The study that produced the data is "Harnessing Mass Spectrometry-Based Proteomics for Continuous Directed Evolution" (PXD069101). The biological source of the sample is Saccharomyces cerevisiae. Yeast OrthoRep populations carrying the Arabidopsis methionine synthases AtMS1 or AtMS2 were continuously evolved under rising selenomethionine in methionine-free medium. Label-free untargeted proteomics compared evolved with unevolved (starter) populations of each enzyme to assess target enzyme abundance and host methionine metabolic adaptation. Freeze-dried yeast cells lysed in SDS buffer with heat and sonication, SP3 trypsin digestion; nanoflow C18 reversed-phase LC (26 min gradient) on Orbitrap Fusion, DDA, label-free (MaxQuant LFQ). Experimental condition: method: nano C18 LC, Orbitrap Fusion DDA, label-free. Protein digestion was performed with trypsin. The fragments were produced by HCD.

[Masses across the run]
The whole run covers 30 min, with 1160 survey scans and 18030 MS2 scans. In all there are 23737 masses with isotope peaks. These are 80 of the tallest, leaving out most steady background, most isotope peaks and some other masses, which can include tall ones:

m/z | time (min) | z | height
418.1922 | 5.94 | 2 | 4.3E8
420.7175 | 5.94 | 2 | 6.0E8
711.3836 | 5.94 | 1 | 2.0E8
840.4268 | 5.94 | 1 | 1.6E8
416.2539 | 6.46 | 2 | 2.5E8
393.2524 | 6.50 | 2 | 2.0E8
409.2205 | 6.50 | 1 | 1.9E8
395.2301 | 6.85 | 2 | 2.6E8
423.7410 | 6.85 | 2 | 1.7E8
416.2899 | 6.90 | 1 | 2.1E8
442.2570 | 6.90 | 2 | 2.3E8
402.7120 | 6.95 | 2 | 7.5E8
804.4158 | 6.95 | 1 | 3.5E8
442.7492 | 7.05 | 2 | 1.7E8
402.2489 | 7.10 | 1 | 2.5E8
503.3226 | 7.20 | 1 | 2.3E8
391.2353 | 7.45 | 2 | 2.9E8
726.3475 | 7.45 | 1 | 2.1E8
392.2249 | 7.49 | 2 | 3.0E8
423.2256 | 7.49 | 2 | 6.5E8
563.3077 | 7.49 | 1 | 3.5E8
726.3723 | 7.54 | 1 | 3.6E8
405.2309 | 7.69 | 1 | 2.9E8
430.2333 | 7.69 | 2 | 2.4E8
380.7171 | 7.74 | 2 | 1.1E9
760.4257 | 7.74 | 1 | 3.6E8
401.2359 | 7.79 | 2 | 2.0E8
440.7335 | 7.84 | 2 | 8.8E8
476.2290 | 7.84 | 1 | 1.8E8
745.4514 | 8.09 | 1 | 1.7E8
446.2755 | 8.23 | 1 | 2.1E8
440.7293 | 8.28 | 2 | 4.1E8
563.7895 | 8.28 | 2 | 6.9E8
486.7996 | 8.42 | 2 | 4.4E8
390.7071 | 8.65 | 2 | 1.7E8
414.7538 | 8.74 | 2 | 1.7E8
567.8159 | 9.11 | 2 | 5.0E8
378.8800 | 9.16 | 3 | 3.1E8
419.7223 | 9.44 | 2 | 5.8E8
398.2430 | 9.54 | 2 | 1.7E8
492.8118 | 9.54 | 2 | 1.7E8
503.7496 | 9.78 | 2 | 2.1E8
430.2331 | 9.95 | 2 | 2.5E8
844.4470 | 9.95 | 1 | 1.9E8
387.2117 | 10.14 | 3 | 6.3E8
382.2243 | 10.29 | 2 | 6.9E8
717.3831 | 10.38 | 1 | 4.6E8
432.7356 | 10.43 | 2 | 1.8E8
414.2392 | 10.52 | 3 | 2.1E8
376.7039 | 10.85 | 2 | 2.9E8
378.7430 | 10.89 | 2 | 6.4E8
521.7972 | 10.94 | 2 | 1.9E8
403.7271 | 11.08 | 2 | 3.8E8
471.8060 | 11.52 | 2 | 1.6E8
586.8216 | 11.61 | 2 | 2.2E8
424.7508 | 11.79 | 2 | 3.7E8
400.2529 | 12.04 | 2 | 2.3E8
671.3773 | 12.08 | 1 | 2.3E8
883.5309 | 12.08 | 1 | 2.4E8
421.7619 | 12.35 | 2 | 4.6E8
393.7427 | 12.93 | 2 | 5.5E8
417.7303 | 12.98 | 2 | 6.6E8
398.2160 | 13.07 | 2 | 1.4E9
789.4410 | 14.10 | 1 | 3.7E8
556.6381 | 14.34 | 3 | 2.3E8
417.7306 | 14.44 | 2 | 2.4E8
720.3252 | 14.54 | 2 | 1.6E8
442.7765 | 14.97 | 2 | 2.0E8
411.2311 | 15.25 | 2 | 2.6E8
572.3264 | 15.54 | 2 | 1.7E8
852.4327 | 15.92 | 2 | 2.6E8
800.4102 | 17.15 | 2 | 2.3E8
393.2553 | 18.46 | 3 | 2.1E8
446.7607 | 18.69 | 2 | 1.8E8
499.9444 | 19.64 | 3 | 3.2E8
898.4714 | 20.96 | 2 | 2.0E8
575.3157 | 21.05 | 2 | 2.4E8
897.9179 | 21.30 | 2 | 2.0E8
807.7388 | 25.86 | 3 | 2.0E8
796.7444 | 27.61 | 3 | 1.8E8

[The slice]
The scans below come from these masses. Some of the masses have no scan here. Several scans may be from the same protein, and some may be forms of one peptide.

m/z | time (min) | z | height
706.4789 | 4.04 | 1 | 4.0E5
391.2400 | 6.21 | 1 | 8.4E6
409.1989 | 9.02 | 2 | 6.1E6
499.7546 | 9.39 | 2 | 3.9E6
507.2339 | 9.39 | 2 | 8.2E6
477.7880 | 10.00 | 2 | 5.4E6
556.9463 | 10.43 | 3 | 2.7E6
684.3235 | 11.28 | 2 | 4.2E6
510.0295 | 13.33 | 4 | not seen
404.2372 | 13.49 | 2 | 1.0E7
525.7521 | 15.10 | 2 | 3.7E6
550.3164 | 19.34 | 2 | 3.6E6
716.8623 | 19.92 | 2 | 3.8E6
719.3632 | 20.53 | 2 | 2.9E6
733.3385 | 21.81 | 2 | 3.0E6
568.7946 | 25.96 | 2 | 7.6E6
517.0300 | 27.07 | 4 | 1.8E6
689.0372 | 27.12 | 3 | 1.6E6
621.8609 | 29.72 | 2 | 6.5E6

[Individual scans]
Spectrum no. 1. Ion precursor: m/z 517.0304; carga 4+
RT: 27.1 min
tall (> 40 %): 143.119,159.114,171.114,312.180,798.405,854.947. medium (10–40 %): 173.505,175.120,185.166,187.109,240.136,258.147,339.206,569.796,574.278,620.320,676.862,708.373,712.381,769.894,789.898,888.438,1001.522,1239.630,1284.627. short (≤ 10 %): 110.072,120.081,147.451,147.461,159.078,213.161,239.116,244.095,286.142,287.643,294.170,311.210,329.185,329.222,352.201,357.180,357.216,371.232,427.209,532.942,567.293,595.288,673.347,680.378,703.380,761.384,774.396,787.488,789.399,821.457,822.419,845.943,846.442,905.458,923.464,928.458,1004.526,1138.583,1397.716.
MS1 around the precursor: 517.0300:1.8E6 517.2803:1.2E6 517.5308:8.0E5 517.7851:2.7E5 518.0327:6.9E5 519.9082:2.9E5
Identified fragments:
y(1)	175.120
y(2)	312.180
y(3)	427.209
y(4)	574.278
y(4)(2+)	287.643
y(5)	673.347
y(6)	774.396
y(7)	888.438
y(8)	1001.522
y(9)	1138.583
y(9)(2+)	569.796
y(10)	1239.630
y(10)(2+)	620.320
y(11)(2+)	676.862
y(12)(2+)	712.381
y(13)(2+)	769.894
y(14)(2+)	798.405
y(15)(2+)	854.947
b(2)	171.114
b(3)	258.147
b(4)	357.216
y(2)-H2O	294.170
y(12)-H2O(2+)	703.380
y(13)-NH3(2+)	761.384
y(14)-H2O(2+)	789.399
y(14)-NH3(2+)	789.898
y(15)-H2O(2+)	845.943
y(15)-NH3(2+)	846.442
b(3)-H2O	240.136
b(4)-H2O	339.206
a(2)	143.119
a(4)	329.222
internal AS	159.078
internal SV-CO	159.114
internal VI-CO	185.166
internal SV	187.109
internal VI	213.161
internal TH	239.116
internal GDA	244.095
internal IGD	286.142
internal INT	329.185
internal ITH	352.201
internal IGDA	357.180
internal ASVI	371.232
imm(H)	110.072
imm(F)	120.081
First choice: VASVIGDAITHINTVFDHR
How sure: 99%
From: Trehalose synthase complex regulatory subunit TSL1 (TSL1, P38427)

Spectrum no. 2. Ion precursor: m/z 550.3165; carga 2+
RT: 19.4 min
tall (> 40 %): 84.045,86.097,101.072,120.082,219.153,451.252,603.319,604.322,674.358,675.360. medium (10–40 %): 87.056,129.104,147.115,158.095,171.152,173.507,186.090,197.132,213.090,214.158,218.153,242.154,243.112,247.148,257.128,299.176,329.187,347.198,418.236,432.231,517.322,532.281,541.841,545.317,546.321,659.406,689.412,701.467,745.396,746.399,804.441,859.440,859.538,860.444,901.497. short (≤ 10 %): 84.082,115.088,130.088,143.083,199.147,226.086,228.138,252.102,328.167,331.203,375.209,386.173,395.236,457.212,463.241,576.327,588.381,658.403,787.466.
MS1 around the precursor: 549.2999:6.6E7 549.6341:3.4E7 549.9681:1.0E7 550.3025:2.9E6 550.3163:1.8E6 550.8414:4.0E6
Identified fragments:
y(1)	147.115
y(4)	463.241
y(5)	576.327
y(6)	689.412
y(7)	804.441
y(8)	901.497
y(8)(2+)	451.252
b(2)	199.147
y(1)-H2O	129.104
y(1)-NH3	130.088
a(2)	171.152
imm(K-NH3)	84.082
imm(L/I)	86.097
First choice: VVPDILC(+57.02)VGK
How sure: 99%
From: Adenosylmethionine-8-amino-7-oxononanoate aminotransferase (BIO3, P50277)
Another precursor seems to contribute: QLSALNITIK (2+), giving b(2) 242.154, b(3) 329.187, y(5) 588.381, y(6) 701.467, y(8) 859.538

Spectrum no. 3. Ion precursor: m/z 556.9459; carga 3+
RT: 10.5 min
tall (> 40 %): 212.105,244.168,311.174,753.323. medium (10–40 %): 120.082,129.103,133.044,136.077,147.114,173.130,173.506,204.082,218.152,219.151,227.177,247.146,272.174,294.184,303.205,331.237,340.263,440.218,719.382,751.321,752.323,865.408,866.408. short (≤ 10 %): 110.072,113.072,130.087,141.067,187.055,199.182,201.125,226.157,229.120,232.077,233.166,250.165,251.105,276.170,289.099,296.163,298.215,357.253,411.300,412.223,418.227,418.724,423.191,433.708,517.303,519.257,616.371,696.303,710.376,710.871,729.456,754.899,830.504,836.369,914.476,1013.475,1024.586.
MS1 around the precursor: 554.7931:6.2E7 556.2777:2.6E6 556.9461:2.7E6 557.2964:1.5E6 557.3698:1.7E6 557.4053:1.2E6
Identified fragments:
y(1)	147.114
y(3)	303.205
y(5)	517.303
y(6)	616.371
y(7)	729.456
y(8)	830.504
y(10)	1024.586
y(15)(2+)	719.382
y(16)(2+)	754.899
b(2)	232.077
b(3)	289.099
y(1)-H2O	129.103
y(1)-NH3	130.087
y(15)-H2O(2+)	710.376
y(15)-NH3(2+)	710.871
a(1)	133.044
a(2)	204.082
imm(H)	110.072
First choice: C(+57.02)AGGNNAGHTIVVDGVK
How sure: 99%
From: Adenylosuccinate synthetase (ADE12, P80210)

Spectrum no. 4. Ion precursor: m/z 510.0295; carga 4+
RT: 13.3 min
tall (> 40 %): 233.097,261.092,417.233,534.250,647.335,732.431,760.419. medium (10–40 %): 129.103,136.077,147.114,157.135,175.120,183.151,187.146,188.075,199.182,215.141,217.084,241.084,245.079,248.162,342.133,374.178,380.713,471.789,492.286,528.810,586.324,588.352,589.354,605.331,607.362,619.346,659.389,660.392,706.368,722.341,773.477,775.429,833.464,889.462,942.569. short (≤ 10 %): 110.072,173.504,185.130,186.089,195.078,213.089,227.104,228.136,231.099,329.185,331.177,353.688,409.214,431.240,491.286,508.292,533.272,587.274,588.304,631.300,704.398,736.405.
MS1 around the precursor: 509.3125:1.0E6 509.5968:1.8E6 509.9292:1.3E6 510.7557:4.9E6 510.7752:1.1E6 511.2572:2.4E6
Identified fragments: no ion series assigned
First choice: unknown

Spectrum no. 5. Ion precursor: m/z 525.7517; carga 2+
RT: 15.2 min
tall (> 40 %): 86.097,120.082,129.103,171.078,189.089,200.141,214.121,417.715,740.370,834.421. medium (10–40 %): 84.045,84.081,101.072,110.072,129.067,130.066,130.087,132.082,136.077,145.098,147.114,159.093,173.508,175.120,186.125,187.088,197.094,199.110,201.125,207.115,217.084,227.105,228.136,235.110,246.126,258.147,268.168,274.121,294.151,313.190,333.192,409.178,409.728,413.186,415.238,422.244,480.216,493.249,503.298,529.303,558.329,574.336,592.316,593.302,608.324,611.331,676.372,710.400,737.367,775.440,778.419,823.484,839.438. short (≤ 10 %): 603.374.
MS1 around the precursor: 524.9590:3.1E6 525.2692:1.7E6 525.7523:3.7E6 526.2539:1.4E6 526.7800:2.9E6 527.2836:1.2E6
Identified fragments:
y(1)	147.114
y(3)	422.244
y(4)	608.324
y(5)	737.367
y(6)	834.421
y(6)(2+)	417.715
b(2)	217.084
y(1)-H2O	129.103
y(1)-NH3	130.087
y(2)-NH3	258.147
a(2)	189.089
internal PEW	413.186
imm(E-H2O)	84.045
imm(K-NH3)	84.081
imm(Q)	101.072
imm(F)	120.082
imm(W)	159.093
First choice: TDPEWFQK
How sure: 99%
From: Adenosylmethionine-8-amino-7-oxononanoate aminotransferase (BIO3, P50277)

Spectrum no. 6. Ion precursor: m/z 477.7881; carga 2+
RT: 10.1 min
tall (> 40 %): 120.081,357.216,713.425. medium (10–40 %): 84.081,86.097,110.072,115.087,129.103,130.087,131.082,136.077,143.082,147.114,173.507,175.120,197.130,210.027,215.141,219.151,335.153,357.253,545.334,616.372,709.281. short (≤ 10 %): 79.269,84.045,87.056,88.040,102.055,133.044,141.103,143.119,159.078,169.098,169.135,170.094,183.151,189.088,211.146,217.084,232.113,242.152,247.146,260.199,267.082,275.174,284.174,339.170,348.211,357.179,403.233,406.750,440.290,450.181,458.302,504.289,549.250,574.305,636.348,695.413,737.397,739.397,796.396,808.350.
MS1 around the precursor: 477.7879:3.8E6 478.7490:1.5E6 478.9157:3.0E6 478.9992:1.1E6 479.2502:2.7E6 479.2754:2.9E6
Identified fragments:
y(1)	147.114
y(2)	260.199
y(3)	357.253
y(4)	458.302
y(5)	545.334
y(6)	616.372
y(7)	713.425
y(7)(2+)	357.216
y(8)(2+)	406.750
b(2)	143.082
b(3)	242.152
y(1)-H2O	129.103
y(1)-NH3	130.087
y(4)-H2O	440.290
y(7)-H2O	695.413
y(7)-H2O(2+)	348.211
a(2)	115.087
internal AS-CO	131.082
internal PA-CO	141.103
internal AS	159.078
internal PA	169.098
internal VP-CO	169.135
internal PL-CO	183.151
internal ST	189.088
internal VP	197.130
internal PL	211.146
internal PAST	357.179
imm(K-NH3)	84.081
imm(L/I)	86.097
First choice: AAVPASTPLK
How sure: 99%
From: Pyruvate decarboxylase isozyme 1 (PDC1, P06169)

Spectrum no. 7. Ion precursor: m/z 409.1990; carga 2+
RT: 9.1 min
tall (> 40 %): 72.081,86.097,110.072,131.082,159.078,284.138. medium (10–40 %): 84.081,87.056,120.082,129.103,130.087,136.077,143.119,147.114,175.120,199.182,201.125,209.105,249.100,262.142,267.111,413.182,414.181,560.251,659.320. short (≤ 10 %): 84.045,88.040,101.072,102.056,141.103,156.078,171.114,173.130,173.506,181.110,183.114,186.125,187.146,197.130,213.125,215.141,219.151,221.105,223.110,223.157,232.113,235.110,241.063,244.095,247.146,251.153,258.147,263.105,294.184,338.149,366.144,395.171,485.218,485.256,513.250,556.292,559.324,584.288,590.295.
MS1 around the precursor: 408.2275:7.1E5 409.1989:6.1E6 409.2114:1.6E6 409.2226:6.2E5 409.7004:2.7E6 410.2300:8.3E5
Identified fragments:
y(3)	284.138
y(4)	413.182
y(5)	560.251
y(6)	659.320
b(2)	159.078
b(3)	258.147
y(4)-H2O	395.171
a(2)	131.082
internal AV-CO	143.119
internal AV	171.114
internal HA-CO	181.110
internal HA	209.105
internal VF-CO	219.151
internal VF	247.146
internal EH-H2O	249.100
internal EH	267.111
internal EHA	338.149
internal FEH	414.181
internal FEHA	485.218
internal VFEH	513.250
imm(V)	72.081
imm(E-H2O)	84.045
imm(E)	102.056
imm(H)	110.072
imm(F)	120.082
First choice: SAVFEHAG
How sure: 99%
From: Adenylyl cyclase-associated protein (SRV2, P17555)

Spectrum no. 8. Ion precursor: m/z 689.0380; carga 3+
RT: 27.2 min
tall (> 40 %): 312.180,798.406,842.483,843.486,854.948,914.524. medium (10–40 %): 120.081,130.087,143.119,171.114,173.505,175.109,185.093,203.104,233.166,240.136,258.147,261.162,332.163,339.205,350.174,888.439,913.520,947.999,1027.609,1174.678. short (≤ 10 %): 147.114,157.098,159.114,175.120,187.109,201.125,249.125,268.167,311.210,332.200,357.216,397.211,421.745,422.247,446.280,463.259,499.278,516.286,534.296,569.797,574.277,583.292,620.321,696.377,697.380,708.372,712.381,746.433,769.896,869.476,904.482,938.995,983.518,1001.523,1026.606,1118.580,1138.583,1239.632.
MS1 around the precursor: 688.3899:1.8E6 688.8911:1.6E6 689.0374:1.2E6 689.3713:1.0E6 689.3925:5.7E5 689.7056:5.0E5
The same neutral mass as scan 1, at another charge and at about the same time. The peaks in common include scan 1's y(9), y(9)(2+), y(10), y(10)(2+), y(12)(2+), y(13)(2+), y(14)(2+) and y(15)(2+).
Identified fragments:
y(1)	175.120
y(2)	312.180
y(4)	574.277
y(7)	888.439
y(8)	1001.523
y(9)	1138.583
y(9)(2+)	569.797
y(10)	1239.632
y(10)(2+)	620.321
y(12)(2+)	712.381
y(13)(2+)	769.896
y(14)(2+)	798.406
y(15)(2+)	854.948
y(16)(2+)	904.482
y(17)(2+)	947.999
y(18)(2+)	983.518
b(2)	171.114
b(3)	258.147
b(4)	357.216
y(17)-H2O(2+)	938.995
b(3)-H2O	240.136
b(4)-H2O	339.205
a(2)	143.119
imm(F)	120.081
First choice: VASVIGDAITHINTVFDHR
How sure: 99%
From: Trehalose synthase complex regulatory subunit TSL1 (TSL1, P38427)

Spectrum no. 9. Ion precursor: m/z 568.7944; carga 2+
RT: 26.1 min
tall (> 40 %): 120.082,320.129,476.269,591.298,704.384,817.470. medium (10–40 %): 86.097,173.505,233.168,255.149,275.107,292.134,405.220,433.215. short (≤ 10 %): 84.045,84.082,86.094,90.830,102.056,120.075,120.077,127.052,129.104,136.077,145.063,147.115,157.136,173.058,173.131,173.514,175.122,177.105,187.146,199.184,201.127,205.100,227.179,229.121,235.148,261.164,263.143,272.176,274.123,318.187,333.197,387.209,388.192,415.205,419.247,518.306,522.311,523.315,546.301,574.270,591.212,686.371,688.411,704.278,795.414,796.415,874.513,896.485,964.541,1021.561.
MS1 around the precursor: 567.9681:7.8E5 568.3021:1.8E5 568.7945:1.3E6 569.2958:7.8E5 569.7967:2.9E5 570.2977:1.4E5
Identified fragments: no ion series assigned
First choice: no confident match

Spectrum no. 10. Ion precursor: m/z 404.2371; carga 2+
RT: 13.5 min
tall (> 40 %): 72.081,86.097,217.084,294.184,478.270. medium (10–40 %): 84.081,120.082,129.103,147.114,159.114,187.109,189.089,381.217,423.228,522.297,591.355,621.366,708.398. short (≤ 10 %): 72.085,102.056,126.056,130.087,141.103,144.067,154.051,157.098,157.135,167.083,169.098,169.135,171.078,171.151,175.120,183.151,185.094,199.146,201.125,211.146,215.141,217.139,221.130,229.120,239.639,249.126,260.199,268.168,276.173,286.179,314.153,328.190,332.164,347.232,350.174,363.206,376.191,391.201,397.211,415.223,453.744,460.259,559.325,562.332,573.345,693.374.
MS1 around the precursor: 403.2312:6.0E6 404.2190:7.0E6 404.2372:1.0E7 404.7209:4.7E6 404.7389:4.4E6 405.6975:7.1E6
Identified fragments:
y(1)	147.114
y(2)	294.184
y(3)	423.228
y(4)	522.297
y(5)	621.366
y(6)	708.398
b(2)	187.109
b(3)	286.179
y(1)-H2O	129.103
y(1)-NH3	130.087
y(2)-H2O	276.173
b(2)-H2O	169.098
b(3)-H2O	268.168
a(2)	159.114
internal VV-CO	171.151
internal VV	199.146
internal VE-CO	201.125
internal VE	229.120
internal VVE	328.190
internal VEF	376.191
internal SVVE	415.223
imm(V)	72.081
imm(K-NH3)	84.081
imm(E)	102.056
imm(F)	120.082
First choice: VSVVEFK
How sure: 99%
From: Protein transport protein SEC13 (SEC13, Q04491)

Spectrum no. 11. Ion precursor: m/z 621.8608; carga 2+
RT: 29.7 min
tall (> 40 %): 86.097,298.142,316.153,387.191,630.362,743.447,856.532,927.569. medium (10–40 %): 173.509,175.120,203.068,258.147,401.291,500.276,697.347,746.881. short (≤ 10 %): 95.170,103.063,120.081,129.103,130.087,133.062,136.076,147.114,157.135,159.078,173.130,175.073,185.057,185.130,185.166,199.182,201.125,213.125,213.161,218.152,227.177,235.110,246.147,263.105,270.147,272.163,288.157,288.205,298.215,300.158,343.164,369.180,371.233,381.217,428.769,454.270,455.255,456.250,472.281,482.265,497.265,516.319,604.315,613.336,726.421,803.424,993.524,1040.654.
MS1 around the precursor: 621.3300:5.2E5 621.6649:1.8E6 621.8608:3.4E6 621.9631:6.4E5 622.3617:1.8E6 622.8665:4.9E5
Identified fragments:
y(1)	175.120
y(2)	288.205
y(3)	401.291
y(4)	516.319
y(5)	630.362
y(6)	743.447
y(7)	856.532
y(7)(2+)	428.769
y(8)	927.569
y(9)	1040.654
b(2)	203.068
b(3)	316.153
b(4)	387.191
b(5)	500.276
y(6)-NH3	726.421
b(2)-H2O	185.057
b(3)-H2O	298.142
b(4)-H2O	369.180
b(5)-H2O	482.265
a(2)	175.073
a(3)	288.157
a(5)	472.281
internal LA-CO	157.135
internal SL-CO	173.130
internal LA	185.130
internal LI-CO	199.182
internal SL	201.125
internal LI	227.177
internal SLA	272.163
internal LAL	298.215
internal IND	343.164
internal LIND	456.250
imm(L/I)	86.097
First choice: DSLALINDLLR
How sure: 99%
From: 26S proteasome regulatory subunit RPN6 (RPN6, Q12377)

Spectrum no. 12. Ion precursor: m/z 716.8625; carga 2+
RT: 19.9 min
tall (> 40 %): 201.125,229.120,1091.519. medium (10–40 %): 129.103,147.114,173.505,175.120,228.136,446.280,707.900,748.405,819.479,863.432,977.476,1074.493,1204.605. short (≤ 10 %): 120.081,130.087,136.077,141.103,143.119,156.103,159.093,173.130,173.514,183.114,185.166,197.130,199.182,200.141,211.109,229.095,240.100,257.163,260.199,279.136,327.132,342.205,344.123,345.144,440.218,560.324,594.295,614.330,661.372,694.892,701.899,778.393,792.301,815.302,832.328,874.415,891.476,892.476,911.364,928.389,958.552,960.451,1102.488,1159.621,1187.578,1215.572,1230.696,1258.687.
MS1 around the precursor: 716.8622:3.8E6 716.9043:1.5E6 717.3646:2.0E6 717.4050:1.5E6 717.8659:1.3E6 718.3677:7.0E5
Identified fragments:
y(1)	147.114
y(2)	260.199
y(3)	446.280
y(4)	560.324
y(5)	661.372
y(6)	748.405
y(7)	863.432
y(8)	977.476
y(9)	1091.519
y(10)	1204.605
b(2)	229.120
b(3)	342.205
y(1)-H2O	129.103
y(1)-NH3	130.087
y(8)-NH3	960.451
y(9)-NH3	1074.493
y(10)-NH3	1187.578
y(10)-NH3(2+)	594.295
b(2)-H2O	211.109
a(2)	201.125
internal IN-CO	200.141
internal IN	228.136
internal NN	229.095
internal NND	344.123
imm(W)	159.093
First choice: DIINNDSTNWIK
How sure: 99%
From: Trehalose synthase complex regulatory subunit TSL1 (TSL1, P38427)

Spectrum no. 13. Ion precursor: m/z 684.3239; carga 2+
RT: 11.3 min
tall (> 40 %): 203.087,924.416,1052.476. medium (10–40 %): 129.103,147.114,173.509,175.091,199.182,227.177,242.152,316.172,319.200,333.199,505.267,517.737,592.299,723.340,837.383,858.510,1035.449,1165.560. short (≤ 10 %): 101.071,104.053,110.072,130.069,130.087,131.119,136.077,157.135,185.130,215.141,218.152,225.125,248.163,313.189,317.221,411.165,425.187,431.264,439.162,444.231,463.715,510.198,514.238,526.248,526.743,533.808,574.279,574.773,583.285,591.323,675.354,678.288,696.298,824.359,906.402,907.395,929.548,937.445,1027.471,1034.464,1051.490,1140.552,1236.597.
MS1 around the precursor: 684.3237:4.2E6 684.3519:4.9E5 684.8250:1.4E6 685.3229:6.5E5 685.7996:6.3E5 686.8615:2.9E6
Identified fragments:
y(1)	147.114
y(2)	248.163
y(3)	319.200
y(5)	505.267
y(6)	592.299
y(7)	723.340
y(8)	837.383
y(9)	924.416
y(10)	1052.476
y(10)(2+)	526.743
y(11)	1165.560
y(11)(2+)	583.285
y(12)	1236.597
b(2)	203.087
b(3)	316.172
b(4)	444.231
y(1)-H2O	129.103
y(1)-NH3	130.087
y(9)-H2O	906.402
y(9)-NH3	907.395
y(10)-H2O	1034.464
y(10)-NH3	1035.449
y(10)-H2O(2+)	517.737
y(11)-NH3(2+)	574.773
b(5)-NH3	514.238
a(2)	175.091
internal AL-CO	157.135
internal AL	185.130
internal LQ	242.152
internal ALQ	313.189
imm(Q)	101.071
imm(M)	104.053
First choice: MALQSNMSGEATK
How sure: 99%
From: Adenosylmethionine-8-amino-7-oxononanoate aminotransferase (BIO3, P50277)

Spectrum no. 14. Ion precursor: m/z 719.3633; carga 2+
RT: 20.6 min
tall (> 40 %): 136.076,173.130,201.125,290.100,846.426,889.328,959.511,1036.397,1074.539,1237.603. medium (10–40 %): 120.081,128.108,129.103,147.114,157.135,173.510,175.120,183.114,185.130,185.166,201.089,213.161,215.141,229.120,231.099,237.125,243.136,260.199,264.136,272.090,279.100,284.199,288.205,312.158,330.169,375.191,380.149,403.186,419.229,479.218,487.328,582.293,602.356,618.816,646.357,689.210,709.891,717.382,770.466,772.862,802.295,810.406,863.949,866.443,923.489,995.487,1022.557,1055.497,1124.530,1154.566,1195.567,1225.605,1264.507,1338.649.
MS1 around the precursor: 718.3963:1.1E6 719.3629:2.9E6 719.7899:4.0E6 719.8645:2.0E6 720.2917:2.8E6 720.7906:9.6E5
Identified fragments:
y(1)	147.114
y(2)	260.199
y(4)	487.328
y(5)	602.356
y(6)	717.382
y(7)	846.426
y(8)	959.511
y(9)	1074.539
y(10)	1237.603
y(11)	1338.649
b(2)	201.125
b(4)	479.218
y(1)-H2O	129.103
b(2)-H2O	183.114
a(2)	173.130
internal TYD	380.149
imm(Y)	136.076
First choice: VTYDLEDDNLLK
How sure: 99%
From: Protein EMP47 (EMP47, P43555)

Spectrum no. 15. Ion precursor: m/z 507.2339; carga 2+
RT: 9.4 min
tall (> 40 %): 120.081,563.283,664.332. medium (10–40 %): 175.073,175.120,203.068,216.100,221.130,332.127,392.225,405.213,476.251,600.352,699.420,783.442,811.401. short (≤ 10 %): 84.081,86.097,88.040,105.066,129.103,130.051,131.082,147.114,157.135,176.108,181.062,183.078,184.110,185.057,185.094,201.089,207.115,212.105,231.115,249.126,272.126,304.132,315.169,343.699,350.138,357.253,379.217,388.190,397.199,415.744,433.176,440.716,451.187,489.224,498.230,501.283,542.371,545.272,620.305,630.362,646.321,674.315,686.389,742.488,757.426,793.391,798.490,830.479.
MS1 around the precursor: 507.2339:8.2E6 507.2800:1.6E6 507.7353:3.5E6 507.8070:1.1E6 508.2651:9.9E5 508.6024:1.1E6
Identified fragments:
y(1)	175.120
y(3)	405.213
y(4)	476.251
y(5)	563.283
y(6)	664.332
y(7)	811.401
b(2)	203.068
b(3)	350.138
b(4)	451.187
y(3)-NH3	388.190
y(5)-H2O	545.272
y(6)-H2O	646.321
y(7)-H2O	793.391
y(7)-H2O(2+)	397.199
y(8)-H2O(2+)	440.716
b(2)-H2O	185.057
b(3)-H2O	332.127
b(4)-H2O	433.176
a(1)	88.040
a(2)	175.073
precursor-H2O(2+)	498.230
internal FT-CO	221.130
internal FT-H2O	231.115
internal FT	249.126
imm(F)	120.081
First choice: DSFTSATER
How sure: 99%
From: Proteasome subunit beta type-6 (PRE7, P23724)

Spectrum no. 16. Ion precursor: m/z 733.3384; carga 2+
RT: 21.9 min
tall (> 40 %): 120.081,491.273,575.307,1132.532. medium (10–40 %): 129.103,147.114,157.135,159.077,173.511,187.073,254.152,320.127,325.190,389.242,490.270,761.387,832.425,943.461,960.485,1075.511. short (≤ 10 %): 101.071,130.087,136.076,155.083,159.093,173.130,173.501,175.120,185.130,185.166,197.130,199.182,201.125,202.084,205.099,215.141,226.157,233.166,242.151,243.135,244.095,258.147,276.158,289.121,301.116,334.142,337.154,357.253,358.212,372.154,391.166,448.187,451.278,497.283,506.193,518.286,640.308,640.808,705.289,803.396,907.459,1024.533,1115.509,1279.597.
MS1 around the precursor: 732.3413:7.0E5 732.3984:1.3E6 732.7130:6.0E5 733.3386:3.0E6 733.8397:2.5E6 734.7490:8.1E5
Identified fragments:
y(1)	147.114
y(2)	276.158
y(3)	389.242
y(4)	518.286
y(5)	575.307
y(6)	761.387
y(7)	832.425
y(8)	960.485
y(9)	1075.511
y(10)	1132.532
y(11)	1279.597
y(11)(2+)	640.308
b(2)	187.073
b(3)	334.142
b(4)	391.166
b(5)	506.193
b(7)	705.289
y(1)-H2O	129.103
y(1)-NH3	130.087
y(2)-H2O	258.147
y(8)-NH3	943.461
y(10)-NH3	1115.509
a(2)	159.077
internal FG	205.099
internal EL-CO	215.141
internal EL	243.135
internal DQ	244.095
internal GDQ	301.116
internal FGD	320.127
internal GDQA	372.154
internal FGDQ	448.187
imm(Q)	101.071
imm(F)	120.081
imm(W)	159.093
y(11)(2+) M+1	640.808
First choice: DAFGDQAWGELEK
How sure: 99%
From: Glyoxylate reductase 1 (GOR1, P53839)

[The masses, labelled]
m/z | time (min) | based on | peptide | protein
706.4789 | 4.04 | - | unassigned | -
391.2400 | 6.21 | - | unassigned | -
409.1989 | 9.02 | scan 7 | SAVFEHAG | SRV2
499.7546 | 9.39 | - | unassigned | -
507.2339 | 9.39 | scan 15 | DSFTSATER | PRE7
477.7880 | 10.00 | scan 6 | AAVPASTPLK | PDC1
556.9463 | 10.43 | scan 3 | C(+57.02)AGGNNAGHTIVVDGVK | ADE12
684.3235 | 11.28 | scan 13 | MALQSNMSGEATK | BIO3
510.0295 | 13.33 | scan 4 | unassigned | -
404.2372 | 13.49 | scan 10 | VSVVEFK | SEC13
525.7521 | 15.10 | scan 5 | TDPEWFQK | BIO3
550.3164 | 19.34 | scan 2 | VVPDILC(+57.02)VGK | BIO3
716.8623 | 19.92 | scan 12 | DIINNDSTNWIK | TSL1
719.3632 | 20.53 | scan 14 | VTYDLEDDNLLK | EMP47
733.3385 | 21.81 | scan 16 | DAFGDQAWGELEK | GOR1
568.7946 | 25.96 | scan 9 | unassigned | -
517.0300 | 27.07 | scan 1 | VASVIGDAITHINTVFDHR | TSL1
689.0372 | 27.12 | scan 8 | VASVIGDAITHINTVFDHR | TSL1
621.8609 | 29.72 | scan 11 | DSLALINDLLR | RPN6

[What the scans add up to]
- Scans 1, 8 and 12: 2 peptides of Trehalose synthase complex regulatory subunit TSL1 (TSL1, P38427). These scans cover residues 780-791 and 942-960 of its 1098 residues.
- Scans 2, 5 and 13: 3 peptides of Adenosylmethionine-8-amino-7-oxononanoate aminotransferase (BIO3, P50277). These scans cover residues 136-148, 305-314 and 424-431 of its 480 residues.